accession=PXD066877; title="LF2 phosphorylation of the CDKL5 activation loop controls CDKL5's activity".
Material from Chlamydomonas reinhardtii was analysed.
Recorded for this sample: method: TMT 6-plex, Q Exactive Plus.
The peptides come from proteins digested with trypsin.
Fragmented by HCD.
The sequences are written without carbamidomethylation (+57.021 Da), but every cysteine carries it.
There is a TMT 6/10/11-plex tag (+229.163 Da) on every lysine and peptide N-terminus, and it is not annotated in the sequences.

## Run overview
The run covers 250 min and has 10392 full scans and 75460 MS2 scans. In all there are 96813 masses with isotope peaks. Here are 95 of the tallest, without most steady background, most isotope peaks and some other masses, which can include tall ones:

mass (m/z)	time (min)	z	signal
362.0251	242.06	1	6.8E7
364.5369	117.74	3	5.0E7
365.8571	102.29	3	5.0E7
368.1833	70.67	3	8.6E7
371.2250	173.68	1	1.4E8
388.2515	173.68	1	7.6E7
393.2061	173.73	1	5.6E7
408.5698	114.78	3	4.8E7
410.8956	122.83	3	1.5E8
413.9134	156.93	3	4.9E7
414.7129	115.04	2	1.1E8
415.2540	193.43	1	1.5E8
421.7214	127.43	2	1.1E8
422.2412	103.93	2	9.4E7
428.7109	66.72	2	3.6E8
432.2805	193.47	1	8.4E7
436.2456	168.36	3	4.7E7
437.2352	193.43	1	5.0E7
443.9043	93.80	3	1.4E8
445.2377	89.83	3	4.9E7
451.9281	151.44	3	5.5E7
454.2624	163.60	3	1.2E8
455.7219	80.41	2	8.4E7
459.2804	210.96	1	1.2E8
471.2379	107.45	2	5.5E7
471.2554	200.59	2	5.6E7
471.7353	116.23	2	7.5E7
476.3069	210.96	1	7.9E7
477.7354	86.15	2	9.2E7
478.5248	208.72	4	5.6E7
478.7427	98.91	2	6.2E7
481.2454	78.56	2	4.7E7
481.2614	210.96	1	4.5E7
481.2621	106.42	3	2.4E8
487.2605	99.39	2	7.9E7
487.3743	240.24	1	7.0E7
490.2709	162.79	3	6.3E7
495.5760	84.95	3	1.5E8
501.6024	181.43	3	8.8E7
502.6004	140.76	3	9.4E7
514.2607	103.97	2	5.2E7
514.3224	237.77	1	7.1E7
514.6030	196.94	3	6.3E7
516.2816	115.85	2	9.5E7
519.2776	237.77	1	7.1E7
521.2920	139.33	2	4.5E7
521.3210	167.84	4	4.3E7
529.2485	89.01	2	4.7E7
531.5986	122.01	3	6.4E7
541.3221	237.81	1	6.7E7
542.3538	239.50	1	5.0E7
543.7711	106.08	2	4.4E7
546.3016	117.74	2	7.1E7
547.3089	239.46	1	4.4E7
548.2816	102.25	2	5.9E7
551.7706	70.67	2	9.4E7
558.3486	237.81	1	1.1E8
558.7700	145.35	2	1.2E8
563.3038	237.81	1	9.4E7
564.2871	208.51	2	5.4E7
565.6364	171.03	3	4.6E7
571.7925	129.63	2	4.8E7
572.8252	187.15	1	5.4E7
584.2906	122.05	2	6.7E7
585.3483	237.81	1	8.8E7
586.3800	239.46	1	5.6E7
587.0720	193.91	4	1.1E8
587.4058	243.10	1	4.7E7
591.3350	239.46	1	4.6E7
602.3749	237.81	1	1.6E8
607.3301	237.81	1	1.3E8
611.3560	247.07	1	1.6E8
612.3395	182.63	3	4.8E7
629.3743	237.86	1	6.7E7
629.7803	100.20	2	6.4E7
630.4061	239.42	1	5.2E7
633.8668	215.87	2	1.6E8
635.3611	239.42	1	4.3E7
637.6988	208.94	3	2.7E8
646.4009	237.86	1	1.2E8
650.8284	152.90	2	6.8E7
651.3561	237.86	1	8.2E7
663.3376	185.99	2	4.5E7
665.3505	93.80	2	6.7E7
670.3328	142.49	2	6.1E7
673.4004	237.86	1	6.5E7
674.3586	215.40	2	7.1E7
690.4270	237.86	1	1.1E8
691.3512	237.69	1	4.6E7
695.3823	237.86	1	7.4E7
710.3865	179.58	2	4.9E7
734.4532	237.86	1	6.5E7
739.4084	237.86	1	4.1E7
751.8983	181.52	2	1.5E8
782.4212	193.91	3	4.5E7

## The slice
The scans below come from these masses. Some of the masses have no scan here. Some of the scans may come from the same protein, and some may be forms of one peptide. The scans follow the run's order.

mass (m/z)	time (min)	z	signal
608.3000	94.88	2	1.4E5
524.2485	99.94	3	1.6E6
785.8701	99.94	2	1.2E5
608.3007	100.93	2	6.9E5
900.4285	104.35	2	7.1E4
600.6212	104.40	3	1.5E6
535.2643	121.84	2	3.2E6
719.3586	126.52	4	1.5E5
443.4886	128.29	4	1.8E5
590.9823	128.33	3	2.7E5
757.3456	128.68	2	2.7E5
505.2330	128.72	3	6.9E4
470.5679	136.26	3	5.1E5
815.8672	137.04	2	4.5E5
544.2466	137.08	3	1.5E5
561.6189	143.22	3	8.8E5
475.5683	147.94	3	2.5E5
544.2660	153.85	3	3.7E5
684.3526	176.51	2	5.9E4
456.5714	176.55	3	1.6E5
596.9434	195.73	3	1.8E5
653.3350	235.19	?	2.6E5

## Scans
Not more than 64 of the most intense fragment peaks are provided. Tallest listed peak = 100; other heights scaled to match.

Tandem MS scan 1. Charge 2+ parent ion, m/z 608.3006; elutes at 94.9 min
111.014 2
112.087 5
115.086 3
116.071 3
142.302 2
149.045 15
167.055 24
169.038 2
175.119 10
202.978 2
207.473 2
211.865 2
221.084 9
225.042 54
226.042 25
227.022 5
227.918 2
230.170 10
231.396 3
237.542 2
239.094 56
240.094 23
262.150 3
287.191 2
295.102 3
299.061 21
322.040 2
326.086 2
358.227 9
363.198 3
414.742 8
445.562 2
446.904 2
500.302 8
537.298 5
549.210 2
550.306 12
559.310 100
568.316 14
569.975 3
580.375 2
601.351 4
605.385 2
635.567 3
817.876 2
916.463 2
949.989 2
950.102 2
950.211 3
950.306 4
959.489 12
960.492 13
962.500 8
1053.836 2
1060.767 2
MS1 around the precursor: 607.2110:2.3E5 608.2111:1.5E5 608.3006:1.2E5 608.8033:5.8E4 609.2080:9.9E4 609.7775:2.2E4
Fragment matches: 112.087: immonium R-NH3, 175.119: y1, 230.170: tag ion, 262.150: y2, 287.191: b1, 358.227: b2, 363.198: y3, 500.302: b4, 559.310: prec-H3PO4++, 601.351: b5
Match: GAAATAT[+79.9663]TSR [0.85]; alternatively GAAAT[+79.9663]ATTSR [0.10]
The peaks do not settle the modification site.

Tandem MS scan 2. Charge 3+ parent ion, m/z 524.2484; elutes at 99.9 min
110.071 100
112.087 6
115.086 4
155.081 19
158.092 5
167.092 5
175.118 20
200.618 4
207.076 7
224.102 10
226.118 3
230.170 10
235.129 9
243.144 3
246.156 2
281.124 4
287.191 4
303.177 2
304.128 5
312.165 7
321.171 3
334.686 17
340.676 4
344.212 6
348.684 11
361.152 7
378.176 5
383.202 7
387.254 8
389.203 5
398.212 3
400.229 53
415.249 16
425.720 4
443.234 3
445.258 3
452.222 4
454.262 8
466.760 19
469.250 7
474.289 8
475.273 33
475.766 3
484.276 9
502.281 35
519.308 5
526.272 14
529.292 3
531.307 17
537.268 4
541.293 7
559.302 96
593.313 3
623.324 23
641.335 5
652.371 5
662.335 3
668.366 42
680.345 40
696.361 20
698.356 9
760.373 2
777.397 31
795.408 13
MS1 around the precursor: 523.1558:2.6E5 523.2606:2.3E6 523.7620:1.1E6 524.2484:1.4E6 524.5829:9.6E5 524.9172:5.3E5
Fragment matches: 110.071: immonium H, 112.087: immonium R-NH3, 155.081: internal PG, 158.092: y1-NH3, 175.118: y1, 200.618: y4++, 226.118: internal PGA, 230.170: tag ion, 235.129: y5-H3PO4++, 246.156: y2, 287.191: b1, 303.177: y3, 312.165: y7-H3PO4++, 340.676: y8-H3PO4++, 344.212: b2, 348.684: b6++, 361.152: y7++, 383.202: y4-NH3, 387.254: a3, 389.203: y9-H3PO4++, 400.229: y4, 415.249: b3, 425.720: b8++, 469.250: y5-H3PO4, 474.289: a4, 502.281: b4, 526.272: y6-H3PO4, 531.307: a5, 537.268: b11-H3PO4++, 541.293: b5-H2O, 559.302: b5, 623.324: y7-H3PO4, 668.366: a6, 680.345: y8-H3PO4, 696.361: b6, 777.397: y9-H3PO4
Match: GGASGHPGPGS[+79.9663]PGAR [0.99]

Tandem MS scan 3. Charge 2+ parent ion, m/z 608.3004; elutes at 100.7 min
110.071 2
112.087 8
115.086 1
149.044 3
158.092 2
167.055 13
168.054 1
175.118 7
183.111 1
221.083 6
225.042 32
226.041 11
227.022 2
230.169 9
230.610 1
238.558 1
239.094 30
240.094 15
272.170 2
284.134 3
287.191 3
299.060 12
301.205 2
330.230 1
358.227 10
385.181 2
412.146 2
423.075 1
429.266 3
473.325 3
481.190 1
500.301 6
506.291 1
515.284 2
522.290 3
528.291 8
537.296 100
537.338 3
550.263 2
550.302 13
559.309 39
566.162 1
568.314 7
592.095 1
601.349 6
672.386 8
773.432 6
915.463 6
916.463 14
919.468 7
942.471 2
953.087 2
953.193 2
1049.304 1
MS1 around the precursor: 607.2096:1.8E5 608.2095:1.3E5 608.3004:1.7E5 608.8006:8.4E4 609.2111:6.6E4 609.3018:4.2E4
Same precursor as scan 1, but 6 min later. A modification may sit on another residue here, which would move the fragments between the two sites. Shared peaks include that scan's b1, b2, b4, b5 and y1.
Fragment matches: 112.087: immonium R-NH3, 158.092: y1-NH3, 175.118: y1, 230.169: tag ion, 287.191: b1, 330.230: a2, 358.227: b2, 429.266: b3, 500.301: b4, 559.309: prec-H3PO4++, 601.349: b5, 672.386: b6, 773.432: b7
Match: GAAATATTS[+79.9663]R [0.70]; alternatively GAAATATT[+79.9663]SR [0.25]
The peaks do not settle the modification site.

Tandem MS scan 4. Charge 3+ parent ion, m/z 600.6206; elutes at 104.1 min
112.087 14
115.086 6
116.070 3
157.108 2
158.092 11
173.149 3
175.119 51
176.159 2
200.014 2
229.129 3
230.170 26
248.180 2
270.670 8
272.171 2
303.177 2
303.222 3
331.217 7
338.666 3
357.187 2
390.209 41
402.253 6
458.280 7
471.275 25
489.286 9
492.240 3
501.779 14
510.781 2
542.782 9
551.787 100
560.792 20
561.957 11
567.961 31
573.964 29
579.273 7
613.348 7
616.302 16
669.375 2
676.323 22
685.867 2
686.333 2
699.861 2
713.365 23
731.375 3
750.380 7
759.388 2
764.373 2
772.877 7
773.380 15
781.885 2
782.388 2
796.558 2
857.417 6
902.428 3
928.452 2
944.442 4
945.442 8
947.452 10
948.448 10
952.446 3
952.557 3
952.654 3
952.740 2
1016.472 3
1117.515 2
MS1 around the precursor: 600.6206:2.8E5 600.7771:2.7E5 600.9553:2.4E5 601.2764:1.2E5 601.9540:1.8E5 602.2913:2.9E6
Fragment matches: 112.087: immonium R-NH3, 157.108: y1-H2O, 158.092: y1-NH3, 175.119: y1, 230.170: tag ion, 303.222: a1, 331.217: b1, 338.666: y6++, 402.253: b2, 471.275: b3-H3PO4, 492.240: y4, 567.961: prec-H3PO4+++, 579.273: y5, 616.302: y11++, 669.375: b5-H3PO4, 676.323: y6, 686.333: y13-H3PO4++, 699.861: b12-H3PO4++, 902.428: y8-NH3, 1016.472: y9-NH3, 1117.515: y10-NH3
Match: TAS[+79.9663]PTNSRPSSTER [0.98]

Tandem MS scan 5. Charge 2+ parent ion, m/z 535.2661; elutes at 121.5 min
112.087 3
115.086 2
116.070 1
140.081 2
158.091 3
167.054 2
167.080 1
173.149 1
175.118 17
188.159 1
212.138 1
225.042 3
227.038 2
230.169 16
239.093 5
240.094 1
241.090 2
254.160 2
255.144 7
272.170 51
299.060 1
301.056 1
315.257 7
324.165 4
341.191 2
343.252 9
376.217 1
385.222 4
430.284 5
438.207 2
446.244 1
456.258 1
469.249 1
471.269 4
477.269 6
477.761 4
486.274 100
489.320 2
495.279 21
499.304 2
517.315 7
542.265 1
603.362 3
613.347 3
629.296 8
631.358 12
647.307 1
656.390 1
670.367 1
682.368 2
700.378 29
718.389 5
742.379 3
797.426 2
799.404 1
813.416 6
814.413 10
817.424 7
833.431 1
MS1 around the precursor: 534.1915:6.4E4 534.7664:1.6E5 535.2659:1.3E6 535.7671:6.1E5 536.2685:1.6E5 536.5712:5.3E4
Fragment matches: 112.087: immonium R-NH3, 158.091: y1-NH3, 175.118: y1, 230.169: tag ion, 254.160: y2-H2O, 255.144: y2-NH3, 272.170: y2, 315.257: a1, 341.191: y3-H3PO4, 343.252: b1, 430.284: b2, 486.274: prec-H3PO4++, 489.320: a3, 499.304: b3-H2O, 517.315: b3, 542.265: y5-H3PO4, 603.362: a4, 613.347: b4-H2O, 629.296: y6-H3PO4, 631.358: b4, 700.378: b5-H3PO4, 797.426: b6-H3PO4
Match: ISSNS[+79.9663]PR [0.99]

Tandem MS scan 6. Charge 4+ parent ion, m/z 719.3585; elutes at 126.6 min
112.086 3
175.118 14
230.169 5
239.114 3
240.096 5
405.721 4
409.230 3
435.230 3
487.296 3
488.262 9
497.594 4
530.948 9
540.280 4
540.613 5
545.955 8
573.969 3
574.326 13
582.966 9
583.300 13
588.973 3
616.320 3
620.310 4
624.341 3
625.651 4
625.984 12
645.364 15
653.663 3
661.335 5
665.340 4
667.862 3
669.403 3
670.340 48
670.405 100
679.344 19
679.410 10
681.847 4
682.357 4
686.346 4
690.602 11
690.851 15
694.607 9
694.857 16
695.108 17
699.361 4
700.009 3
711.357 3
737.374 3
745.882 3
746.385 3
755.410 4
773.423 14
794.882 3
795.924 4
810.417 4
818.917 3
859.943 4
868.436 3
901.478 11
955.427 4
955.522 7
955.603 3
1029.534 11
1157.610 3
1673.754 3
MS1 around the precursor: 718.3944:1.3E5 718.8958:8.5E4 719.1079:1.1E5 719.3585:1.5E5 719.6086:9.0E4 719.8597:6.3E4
Fragment matches: 112.086: immonium R-NH3, 175.118: y1, 230.169: tag ion, 405.721: b6-H3PO4++, 487.296: y4, 574.326: y5, 645.364: y6, 694.607: prec-H3PO4++++, 694.857: prec-H3PO4++++ iso1, 695.108: prec-H3PO4++++ iso2, 745.882: b13-H3PO4++, 746.385: b13-H3PO4++ iso1, 755.410: y7-H2O, 773.423: y7, 794.882: b13++, 901.478: y8, 1029.534: y9
Match: S[+79.9663]NRPGSGRPGGQQQQQQQASALQR as its M+1 isotope [0.45]; alternatively SNRPGS[+79.9663]GRPGGQQQQQQQASALQR as its M+1 isotope [0.40]
The peaks do not settle the modification site.

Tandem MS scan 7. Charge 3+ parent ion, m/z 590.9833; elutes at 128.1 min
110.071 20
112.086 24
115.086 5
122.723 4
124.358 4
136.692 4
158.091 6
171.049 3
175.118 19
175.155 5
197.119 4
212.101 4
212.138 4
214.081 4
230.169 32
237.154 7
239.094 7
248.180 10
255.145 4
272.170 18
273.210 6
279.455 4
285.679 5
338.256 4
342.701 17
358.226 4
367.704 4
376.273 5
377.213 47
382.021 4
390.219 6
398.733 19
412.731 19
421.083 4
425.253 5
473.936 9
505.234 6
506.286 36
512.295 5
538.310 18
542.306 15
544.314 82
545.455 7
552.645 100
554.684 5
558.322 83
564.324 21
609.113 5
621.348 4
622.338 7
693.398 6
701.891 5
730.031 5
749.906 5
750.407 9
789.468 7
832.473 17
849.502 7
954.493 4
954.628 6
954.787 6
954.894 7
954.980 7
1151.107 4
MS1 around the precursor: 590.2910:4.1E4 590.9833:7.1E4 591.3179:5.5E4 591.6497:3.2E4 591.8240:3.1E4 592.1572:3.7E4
Fragment matches: 112.086: immonium R-NH3, 158.091: y1-NH3, 175.118: y1, 212.101: internal GGP, 230.169: tag ion, 237.154: b2++, 255.145: y2-NH3, 272.170: y2, 285.679: b3++, 342.701: b4++, 377.213: b5-H3PO4++, 412.731: b6-H3PO4++, 425.253: y8++, 558.322: prec-H3PO4+++, 622.338: y6-NH3, 832.473: y8-NH3, 849.502: y8
Match: SRPNS[+79.9663]APIGGPRPR [0.98]

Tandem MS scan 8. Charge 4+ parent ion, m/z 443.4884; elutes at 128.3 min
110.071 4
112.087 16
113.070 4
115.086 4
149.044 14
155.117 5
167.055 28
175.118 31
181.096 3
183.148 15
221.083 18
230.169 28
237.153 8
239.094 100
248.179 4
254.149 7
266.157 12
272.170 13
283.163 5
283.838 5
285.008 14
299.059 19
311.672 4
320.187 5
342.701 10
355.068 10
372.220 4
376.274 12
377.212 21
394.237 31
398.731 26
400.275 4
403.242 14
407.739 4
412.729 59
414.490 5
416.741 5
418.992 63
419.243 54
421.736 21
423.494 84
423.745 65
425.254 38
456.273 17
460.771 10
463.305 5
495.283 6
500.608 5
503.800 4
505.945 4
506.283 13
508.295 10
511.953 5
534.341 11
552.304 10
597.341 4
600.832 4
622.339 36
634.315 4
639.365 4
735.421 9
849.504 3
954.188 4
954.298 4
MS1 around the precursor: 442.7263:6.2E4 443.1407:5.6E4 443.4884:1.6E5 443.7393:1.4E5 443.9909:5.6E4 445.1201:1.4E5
The same neutral mass as scan 7, in a different charge state and at about the same time. Shared peaks include that scan's b2++, b4++, y1, y2, y8 and y8++.
Fragment matches: 112.087: immonium R-NH3, 175.118: y1, 230.169: tag ion, 237.153: b2++, 272.170: y2, 283.163: y5-NH3++, 283.838: y8+++, 311.672: y6-NH3++, 320.187: y6++, 342.701: b4++, 377.212: b5-H3PO4++, 412.729: b6-H3PO4++, 416.741: y8-NH3++, 418.992: prec-H3PO4++++, 419.243: prec-H3PO4++++ iso1, 425.254: y8++, 456.273: b2-NH3, 460.771: y9++, 495.283: y10-H3PO4++, 508.295: y4-NH3, 552.304: y11-H3PO4++, 600.832: y12-H3PO4++, 622.339: y6-NH3, 639.365: y6, 735.421: y7-NH3, 849.504: y8
Match: SRPNS[+79.9663]APIGGPRPR [0.99]

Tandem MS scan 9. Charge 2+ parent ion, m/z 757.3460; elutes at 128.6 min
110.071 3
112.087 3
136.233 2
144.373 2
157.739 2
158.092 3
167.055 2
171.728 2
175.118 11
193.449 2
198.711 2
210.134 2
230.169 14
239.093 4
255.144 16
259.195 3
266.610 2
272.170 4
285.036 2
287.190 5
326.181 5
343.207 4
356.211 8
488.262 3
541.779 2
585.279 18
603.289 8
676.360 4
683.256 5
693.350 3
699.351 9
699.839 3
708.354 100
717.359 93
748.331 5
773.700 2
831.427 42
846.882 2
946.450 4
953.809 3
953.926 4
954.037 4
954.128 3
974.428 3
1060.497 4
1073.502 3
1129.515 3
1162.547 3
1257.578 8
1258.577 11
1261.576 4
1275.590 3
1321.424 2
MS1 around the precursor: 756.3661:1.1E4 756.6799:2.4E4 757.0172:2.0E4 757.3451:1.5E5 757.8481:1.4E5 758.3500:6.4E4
Fragment matches: 112.087: immonium R-NH3, 158.092: y1-NH3, 175.118: y1, 230.169: tag ion, 255.144: y2-NH3, 259.195: a1, 272.170: y2, 287.190: b1, 326.181: y3-NH3, 343.207: y3, 356.211: b2-H3PO4, 585.279: b4-H3PO4, 683.256: b4, 708.354: prec-H3PO4++, 748.331: prec-H2O++, 831.427: y9, 946.450: y10, 974.428: b9-H3PO4, 1060.497: y11, 1073.502: b10-H3PO4, 1129.515: y12-H3PO4
Match: GS[+79.9663]NDGSTSGVAPR [0.99]

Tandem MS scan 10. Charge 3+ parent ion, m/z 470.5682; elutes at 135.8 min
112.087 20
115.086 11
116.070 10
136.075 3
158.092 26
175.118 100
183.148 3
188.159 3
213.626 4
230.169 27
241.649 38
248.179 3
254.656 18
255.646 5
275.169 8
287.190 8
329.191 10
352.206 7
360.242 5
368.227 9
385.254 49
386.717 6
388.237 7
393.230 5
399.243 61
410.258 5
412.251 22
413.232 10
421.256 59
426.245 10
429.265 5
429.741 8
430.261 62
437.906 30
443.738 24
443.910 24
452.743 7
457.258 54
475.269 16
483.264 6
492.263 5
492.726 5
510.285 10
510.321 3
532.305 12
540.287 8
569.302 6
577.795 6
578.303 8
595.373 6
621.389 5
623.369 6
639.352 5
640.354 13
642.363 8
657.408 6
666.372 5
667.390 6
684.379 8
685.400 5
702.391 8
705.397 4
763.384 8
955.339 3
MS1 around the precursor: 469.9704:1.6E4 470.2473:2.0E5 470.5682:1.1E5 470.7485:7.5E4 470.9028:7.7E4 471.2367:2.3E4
Fragment matches: 112.087: immonium R-NH3, 136.075: immonium Y, 158.092: y1-NH3, 175.118: y1, 213.626: y4++, 230.169: tag ion, 275.169: b2++, 329.191: y3, 352.206: b4++, 386.717: b5-H3PO4++, 393.230: b1, 426.245: y4, 437.906: prec-H3PO4+++, 443.738: b7-H3PO4++, 483.264: y5, 492.263: b8-H3PO4++, 492.726: b7++, 532.305: b2-NH3, 540.287: y6, 569.302: b10-H3PO4++, 685.400: b4-H2O, 763.384: y9-H3PO4
Match: YRPGS[+79.9663]GGPPGR [0.99]

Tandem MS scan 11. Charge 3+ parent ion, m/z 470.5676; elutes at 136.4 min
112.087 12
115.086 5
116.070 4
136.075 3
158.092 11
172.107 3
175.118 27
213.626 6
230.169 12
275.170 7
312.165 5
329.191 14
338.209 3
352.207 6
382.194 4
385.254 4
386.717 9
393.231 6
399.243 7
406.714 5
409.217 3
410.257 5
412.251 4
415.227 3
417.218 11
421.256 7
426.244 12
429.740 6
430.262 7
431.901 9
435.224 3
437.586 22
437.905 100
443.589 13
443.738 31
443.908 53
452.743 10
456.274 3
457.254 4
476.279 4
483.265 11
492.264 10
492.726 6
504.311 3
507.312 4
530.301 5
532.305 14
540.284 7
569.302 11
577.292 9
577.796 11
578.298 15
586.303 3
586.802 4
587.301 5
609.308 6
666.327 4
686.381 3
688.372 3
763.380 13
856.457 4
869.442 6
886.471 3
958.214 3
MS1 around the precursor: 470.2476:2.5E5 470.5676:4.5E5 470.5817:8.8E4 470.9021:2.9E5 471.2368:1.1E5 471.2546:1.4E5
The same precursor as scan 10. The peaks in common include that scan's b4++, b7++, y1, y3, y4, y4++, y5 and y6.
Fragment matches: 112.087: immonium R-NH3, 136.075: immonium Y, 158.092: y1-NH3, 175.118: y1, 213.626: y4++, 230.169: tag ion, 275.170: b2++, 312.165: y3-NH3, 329.191: y3, 352.207: b4++, 382.194: y9-H3PO4++, 386.717: b5-H3PO4++, 393.231: b1, 409.217: y4-NH3, 415.227: b6-H3PO4++, 426.244: y4, 437.905: prec-H3PO4+++, 443.738: b7-H3PO4++, 483.265: y5, 492.264: b8-H3PO4++, 492.726: b7++, 532.305: b2-NH3, 540.284: y6, 569.302: b10-H3PO4++, 609.308: y7-H3PO4, 666.327: y8-H3PO4, 686.381: b4-NH3, 763.380: y9-H3PO4, 886.471: b7-H3PO4
Match: YRPGS[+79.9663]GGPPGR [0.99]

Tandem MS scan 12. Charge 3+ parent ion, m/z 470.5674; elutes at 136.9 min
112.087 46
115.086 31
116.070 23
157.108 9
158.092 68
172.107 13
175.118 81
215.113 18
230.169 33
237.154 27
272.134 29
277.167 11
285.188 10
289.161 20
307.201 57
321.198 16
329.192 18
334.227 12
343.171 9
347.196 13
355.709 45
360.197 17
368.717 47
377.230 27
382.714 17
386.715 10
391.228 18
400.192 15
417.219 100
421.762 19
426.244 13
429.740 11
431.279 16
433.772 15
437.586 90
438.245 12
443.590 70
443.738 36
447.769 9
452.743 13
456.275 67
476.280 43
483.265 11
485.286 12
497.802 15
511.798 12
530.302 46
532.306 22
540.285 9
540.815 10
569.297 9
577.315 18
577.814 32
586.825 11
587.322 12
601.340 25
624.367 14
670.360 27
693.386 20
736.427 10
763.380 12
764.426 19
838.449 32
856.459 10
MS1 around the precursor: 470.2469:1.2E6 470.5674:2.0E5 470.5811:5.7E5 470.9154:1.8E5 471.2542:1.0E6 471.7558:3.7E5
The same precursor as scan 11. Shared peaks include scan 11's y1, y3, y4, y5 and y6.
Fragment matches: 112.087: immonium R-NH3, 157.108: y1-H2O, 158.092: y1-NH3, 175.118: y1, 215.113: y2-NH3, 230.169: tag ion, 329.192: y3, 386.715: b5-H3PO4++, 426.244: y4, 443.738: b7-H3PO4++, 483.265: y5, 532.306: b2-NH3, 540.285: y6, 569.297: b10-H3PO4++, 763.380: y9-H3PO4
Match: YRPGS[+79.9663]GGPPGR [0.99]

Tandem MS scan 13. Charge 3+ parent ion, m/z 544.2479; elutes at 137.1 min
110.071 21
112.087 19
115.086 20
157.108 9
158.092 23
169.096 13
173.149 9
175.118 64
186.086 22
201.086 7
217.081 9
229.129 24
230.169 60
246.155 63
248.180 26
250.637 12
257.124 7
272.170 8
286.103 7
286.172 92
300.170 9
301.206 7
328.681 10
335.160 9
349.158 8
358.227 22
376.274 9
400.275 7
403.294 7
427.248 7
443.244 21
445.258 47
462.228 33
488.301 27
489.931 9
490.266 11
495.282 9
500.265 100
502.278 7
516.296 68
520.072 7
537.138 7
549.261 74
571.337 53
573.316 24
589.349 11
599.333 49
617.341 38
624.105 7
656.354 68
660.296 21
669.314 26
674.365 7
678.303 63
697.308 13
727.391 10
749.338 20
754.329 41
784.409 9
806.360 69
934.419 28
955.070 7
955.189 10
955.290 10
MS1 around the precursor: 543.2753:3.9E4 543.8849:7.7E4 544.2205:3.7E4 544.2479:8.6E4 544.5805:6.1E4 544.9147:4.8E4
Fragment matches: 112.087: immonium R-NH3, 157.108: y1-H2O, 158.092: y1-NH3, 175.118: y1, 186.086: internal GAG, 201.086: internal AE, 217.081: internal ES, 229.129: y2-NH3, 230.169: tag ion, 246.155: y2, 257.124: internal GAGA, 443.244: b3-H3PO4, 462.228: y4, 500.265: b4-H3PO4, 549.261: y5, 599.333: b5-H3PO4, 656.354: b6-H3PO4, 660.296: y6-H2O, 669.314: a5, 678.303: y6, 697.308: b5, 727.391: b7-H3PO4, 749.338: y7, 754.329: b6, 784.409: b8-H3PO4, 806.360: y8, 934.419: y10
Match: SGS[+79.9663]GVGAGAESSEAR [0.75]; alternatively S[+79.9663]GSGVGAGAESSEAR [0.25]
The peaks do not settle the modification site.

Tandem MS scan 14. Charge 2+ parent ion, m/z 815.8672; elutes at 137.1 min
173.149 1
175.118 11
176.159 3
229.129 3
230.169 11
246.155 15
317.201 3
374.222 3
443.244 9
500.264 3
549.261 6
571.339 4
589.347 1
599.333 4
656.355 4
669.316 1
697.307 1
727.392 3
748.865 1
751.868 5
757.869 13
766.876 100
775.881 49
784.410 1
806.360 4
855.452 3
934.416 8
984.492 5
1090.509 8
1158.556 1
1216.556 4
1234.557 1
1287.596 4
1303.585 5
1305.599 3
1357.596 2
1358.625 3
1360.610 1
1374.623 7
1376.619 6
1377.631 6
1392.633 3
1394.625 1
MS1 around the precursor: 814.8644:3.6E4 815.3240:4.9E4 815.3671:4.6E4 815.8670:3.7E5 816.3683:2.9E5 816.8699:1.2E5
Fragment matches: 175.118: y1, 229.129: y2-NH3, 230.169: tag ion, 246.155: y2, 317.201: b1, 374.222: b2, 443.244: b3-H3PO4, 500.264: b4-H3PO4, 549.261: y5, 599.333: b5-H3PO4, 656.355: b6-H3PO4, 669.316: a5, 697.307: b5, 727.392: b7-H3PO4, 766.876: prec-H3PO4++, 784.410: b8-H3PO4, 806.360: y8, 855.452: b9-H3PO4, 934.416: y10, 984.492: b10-H3PO4, 1090.509: y12, 1158.556: b12-H3PO4, 1216.556: y14-H3PO4, 1287.596: b13-H3PO4, 1358.625: b14-H3PO4
Match: SGS[+79.9663]GVGAGAESSEAR [0.98]

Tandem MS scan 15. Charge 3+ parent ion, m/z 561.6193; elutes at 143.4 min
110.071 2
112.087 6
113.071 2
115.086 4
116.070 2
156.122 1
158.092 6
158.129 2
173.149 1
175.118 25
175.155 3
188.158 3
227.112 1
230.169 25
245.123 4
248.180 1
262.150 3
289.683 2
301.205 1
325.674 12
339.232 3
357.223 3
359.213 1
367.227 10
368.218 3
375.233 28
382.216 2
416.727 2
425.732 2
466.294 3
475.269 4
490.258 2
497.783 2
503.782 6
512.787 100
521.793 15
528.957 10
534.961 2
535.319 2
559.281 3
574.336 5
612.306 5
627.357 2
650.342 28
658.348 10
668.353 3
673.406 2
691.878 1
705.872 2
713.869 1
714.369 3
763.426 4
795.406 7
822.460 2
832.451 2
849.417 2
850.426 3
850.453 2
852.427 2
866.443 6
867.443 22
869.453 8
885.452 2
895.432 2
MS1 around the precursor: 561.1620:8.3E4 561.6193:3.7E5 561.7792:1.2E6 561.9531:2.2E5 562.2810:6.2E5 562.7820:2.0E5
Fragment matches: 112.087: immonium R-NH3, 158.092: y1-NH3, 175.118: y1, 230.169: tag ion, 301.205: b1, 475.269: b3, 528.957: prec-H3PO4+++, 574.336: b4, 612.306: y6-H3PO4, 673.406: b5, 705.872: b13-H3PO4++
Match: ASSVVGSRPAS[+79.9663]AER [0.80]; alternatively ASSVVGS[+79.9663]RPASAER [0.10]
The peaks do not settle the modification site.

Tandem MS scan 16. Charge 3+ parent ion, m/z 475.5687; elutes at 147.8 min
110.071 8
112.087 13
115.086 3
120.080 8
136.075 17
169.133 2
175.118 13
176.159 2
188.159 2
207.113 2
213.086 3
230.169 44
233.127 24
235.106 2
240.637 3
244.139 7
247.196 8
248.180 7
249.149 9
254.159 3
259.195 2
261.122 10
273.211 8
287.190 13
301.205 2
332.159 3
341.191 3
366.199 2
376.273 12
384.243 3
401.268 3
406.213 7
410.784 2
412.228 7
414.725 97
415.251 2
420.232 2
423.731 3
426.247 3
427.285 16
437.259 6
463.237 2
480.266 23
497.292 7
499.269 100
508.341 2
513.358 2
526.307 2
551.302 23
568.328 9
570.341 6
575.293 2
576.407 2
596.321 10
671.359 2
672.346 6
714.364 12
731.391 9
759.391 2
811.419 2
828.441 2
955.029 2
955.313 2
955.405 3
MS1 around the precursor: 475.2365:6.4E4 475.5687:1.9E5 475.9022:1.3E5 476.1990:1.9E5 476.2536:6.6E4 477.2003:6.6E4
Fragment matches: 112.087: immonium R-NH3, 136.075: immonium Y, 175.118: y1, 207.113: internal YA-CO, 213.086: internal PD, 230.169: tag ion, 233.127: internal PY-CO, 235.106: internal YA, 244.139: y2-H3PO4, 249.149: y4-H3PO4++, 254.159: internal PR, 259.195: a1, 261.122: internal PY, 287.190: b1, 332.159: internal PYA, 366.199: y6-H3PO4++, 384.243: b2, 414.725: y7-H3PO4++, 497.292: y4-H3PO4, 499.269: b3, 568.328: y5-H3PO4, 596.321: b4, 731.391: y6-H3PO4, 759.391: b5, 828.441: y7-H3PO4
Match: GPDPYAPRS[+79.9663]R [0.99]

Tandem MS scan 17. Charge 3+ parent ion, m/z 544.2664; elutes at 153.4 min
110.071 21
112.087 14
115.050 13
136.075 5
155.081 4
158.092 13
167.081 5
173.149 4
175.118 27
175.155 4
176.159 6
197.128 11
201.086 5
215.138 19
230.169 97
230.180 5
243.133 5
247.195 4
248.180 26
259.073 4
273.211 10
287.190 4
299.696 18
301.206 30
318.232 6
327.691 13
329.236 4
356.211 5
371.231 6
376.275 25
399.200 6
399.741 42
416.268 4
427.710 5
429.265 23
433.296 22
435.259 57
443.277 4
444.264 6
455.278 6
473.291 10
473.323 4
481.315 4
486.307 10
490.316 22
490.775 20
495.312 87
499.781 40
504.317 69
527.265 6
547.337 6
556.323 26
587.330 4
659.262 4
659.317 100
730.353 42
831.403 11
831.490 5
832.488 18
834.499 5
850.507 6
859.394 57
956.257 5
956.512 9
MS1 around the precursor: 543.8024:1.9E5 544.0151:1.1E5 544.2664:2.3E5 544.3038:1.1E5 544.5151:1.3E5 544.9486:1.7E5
Fragment matches: 230.169: tag ion, 329.236: b1, 376.275: y1, 416.268: b2, 433.296: y2, 455.278: b3-H2O, 473.291: b3, 490.316: y3, 547.337: y4, 556.323: b4-H3PO4, 587.330: y5-NH3
Match: VSGT[+79.9663]SGDGGGGGGK [0.50]; alternatively VSGTS[+79.9663]GDGGGGGGK [0.25]; alternatively VS[+79.9663]GTSGDGGGGGGK [0.10]
The peaks do not settle the modification site.

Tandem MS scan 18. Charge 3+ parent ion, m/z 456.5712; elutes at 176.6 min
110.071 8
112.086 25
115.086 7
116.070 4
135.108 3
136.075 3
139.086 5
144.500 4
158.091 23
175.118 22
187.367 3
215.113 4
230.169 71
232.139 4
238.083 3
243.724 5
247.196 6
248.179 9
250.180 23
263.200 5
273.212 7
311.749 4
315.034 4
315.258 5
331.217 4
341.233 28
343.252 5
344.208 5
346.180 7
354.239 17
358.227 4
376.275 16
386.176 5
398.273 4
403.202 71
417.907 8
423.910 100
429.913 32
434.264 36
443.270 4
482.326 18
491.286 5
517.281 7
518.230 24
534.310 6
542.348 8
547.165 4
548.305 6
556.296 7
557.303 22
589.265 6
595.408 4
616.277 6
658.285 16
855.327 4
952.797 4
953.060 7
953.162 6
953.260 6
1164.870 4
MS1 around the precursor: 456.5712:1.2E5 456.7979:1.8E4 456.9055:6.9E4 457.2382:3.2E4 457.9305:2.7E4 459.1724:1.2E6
Fragment matches: 112.086: immonium R-NH3, 158.091: y1-NH3, 175.118: y1, 215.113: y2-NH3, 230.169: tag ion, 232.139: y2, 250.180: b2++, 315.258: a1, 341.233: b4-H3PO4++, 343.252: b1, 346.180: y4, 386.176: y5-NH3, 403.202: y5, 423.910: prec-H3PO4+++, 434.264: b6-H3PO4++, 482.326: b2-NH3, 491.286: b8-H3PO4++, 518.230: y6, 548.305: b10-H3PO4++, 589.265: y7, 595.408: b3-NH3, 658.285: y8-H3PO4
Match: LRIS[+79.9663]ADGGGGR [0.99]

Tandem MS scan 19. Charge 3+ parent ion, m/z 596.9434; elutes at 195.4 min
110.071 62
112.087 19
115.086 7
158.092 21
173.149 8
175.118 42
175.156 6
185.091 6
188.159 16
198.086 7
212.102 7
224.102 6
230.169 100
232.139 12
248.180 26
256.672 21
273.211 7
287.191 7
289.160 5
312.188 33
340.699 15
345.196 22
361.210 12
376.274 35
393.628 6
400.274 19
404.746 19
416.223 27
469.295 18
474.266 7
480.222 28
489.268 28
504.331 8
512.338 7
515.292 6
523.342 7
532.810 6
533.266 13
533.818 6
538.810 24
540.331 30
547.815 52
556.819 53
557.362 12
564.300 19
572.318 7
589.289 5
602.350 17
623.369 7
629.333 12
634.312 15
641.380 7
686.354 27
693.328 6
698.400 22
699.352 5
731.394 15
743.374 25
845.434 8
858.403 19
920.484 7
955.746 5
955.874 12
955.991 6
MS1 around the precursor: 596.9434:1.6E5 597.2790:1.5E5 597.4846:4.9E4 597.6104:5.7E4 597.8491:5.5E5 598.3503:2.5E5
Fragment matches: 112.087: immonium R-NH3, 158.092: y1-NH3, 175.118: y1, 230.169: tag ion, 232.139: y2, 287.191: b1, 400.274: b2, 416.223: y4-CH4SO, 469.295: b3-H3PO4, 480.222: y4, 515.292: y5-CH4SO, 540.331: b4-H3PO4, 629.333: y7-CH4SO, 641.380: b5-H3PO4, 686.354: y8-CH4SO, 693.328: y7, 698.400: b6-H3PO4, 743.374: y9-CH4SO, 858.403: y10-CH4SO
Match: GLS[+79.9663]ATGADGGGGVTM[+15.9949]GR [0.90]; alternatively GLSAT[+79.9663]GADGGGGVTM[+15.9949]GR [0.05]
The peaks do not settle the modification site.

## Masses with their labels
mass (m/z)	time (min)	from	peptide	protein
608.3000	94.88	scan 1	GAAATAT[+79.9663]TSR (site uncertain)	Kinesin motor domain-containing protein (A0A2K3D9E0)
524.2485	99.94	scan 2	GGASGHPGPGS[+79.9663]PGAR	RING-type domain-containing protein (A0A2K3DLA8)
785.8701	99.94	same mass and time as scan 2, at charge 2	GGASGHPGPGS[+79.9663]PGAR	RING-type domain-containing protein (A0A2K3DLA8)
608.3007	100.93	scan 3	GAAATATTS[+79.9663]R (site uncertain)	Kinesin motor domain-containing protein (A0A2K3D9E0)
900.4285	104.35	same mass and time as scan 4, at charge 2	TAS[+79.9663]PTNSRPSSTER	VFL3
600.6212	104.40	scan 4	TAS[+79.9663]PTNSRPSSTER	VFL3
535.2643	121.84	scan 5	ISSNS[+79.9663]PR	VFL3
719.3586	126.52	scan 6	S[+79.9663]NRPGSGRPGGQQQQQQQASALQR as its M+1 isotope (site uncertain)	RING-type domain-containing protein (A0A2K3DLA8)
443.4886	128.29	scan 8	SRPNS[+79.9663]APIGGPRPR	VFL3
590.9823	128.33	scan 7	SRPNS[+79.9663]APIGGPRPR	VFL3
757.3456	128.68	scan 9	GS[+79.9663]NDGSTSGVAPR	VFL3
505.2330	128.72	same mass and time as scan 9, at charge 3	GS[+79.9663]NDGSTSGVAPR	VFL3
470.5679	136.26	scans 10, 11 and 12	YRPGS[+79.9663]GGPPGR	VFL3
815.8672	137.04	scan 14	SGS[+79.9663]GVGAGAESSEAR	VFL3
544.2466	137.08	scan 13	SGS[+79.9663]GVGAGAESSEAR (site uncertain)	VFL3
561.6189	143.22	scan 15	ASSVVGSRPAS[+79.9663]AER (site uncertain)	VFL3
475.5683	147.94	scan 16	GPDPYAPRS[+79.9663]R	VFL3
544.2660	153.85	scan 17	VSGT[+79.9663]SGDGGGGGGK (site uncertain)	RING-type domain-containing protein (A0A2K3DLA8)
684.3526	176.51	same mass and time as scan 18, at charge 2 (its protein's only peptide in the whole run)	LRIS[+79.9663]ADGGGGR	Uncharacterized protein (A0A2K3DAN4) (rests on one peptide)
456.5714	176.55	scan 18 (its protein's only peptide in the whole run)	LRIS[+79.9663]ADGGGGR	Uncharacterized protein (A0A2K3DAN4) (rests on one peptide)
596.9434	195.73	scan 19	GLS[+79.9663]ATGADGGGGVTM[+15.9949]GR (site uncertain)	Kinesin motor domain-containing protein (A0A2K3D9E0)
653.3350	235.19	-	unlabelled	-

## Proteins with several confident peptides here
- Scans 1, 3 and 19: 2 peptides of Kinesin motor domain-containing protein (CHLRE_10g424300v5, A0A2K3D9E0). These scans cover residues 126-135 and 158-174 of its 1127 residues.
- Scans 2, 6 and 17: 3 peptides of RING-type domain-containing protein (CHLRE_07g350900v5, A0A2K3DLA8). These scans cover residues 544-567, 573-586 and 679-693 of its 1290 residues.
- Scans 4, 5, 7, 8, 9, 10, 11, 12, 13, 14, 15 and 16: 8 peptides of Variable flagella 3 (VFL3, Q68UI8). These scans cover residues 196-210, 303-315, 352-365, 402-415, 421-445, 462-471 and 513-519 of its 603 residues.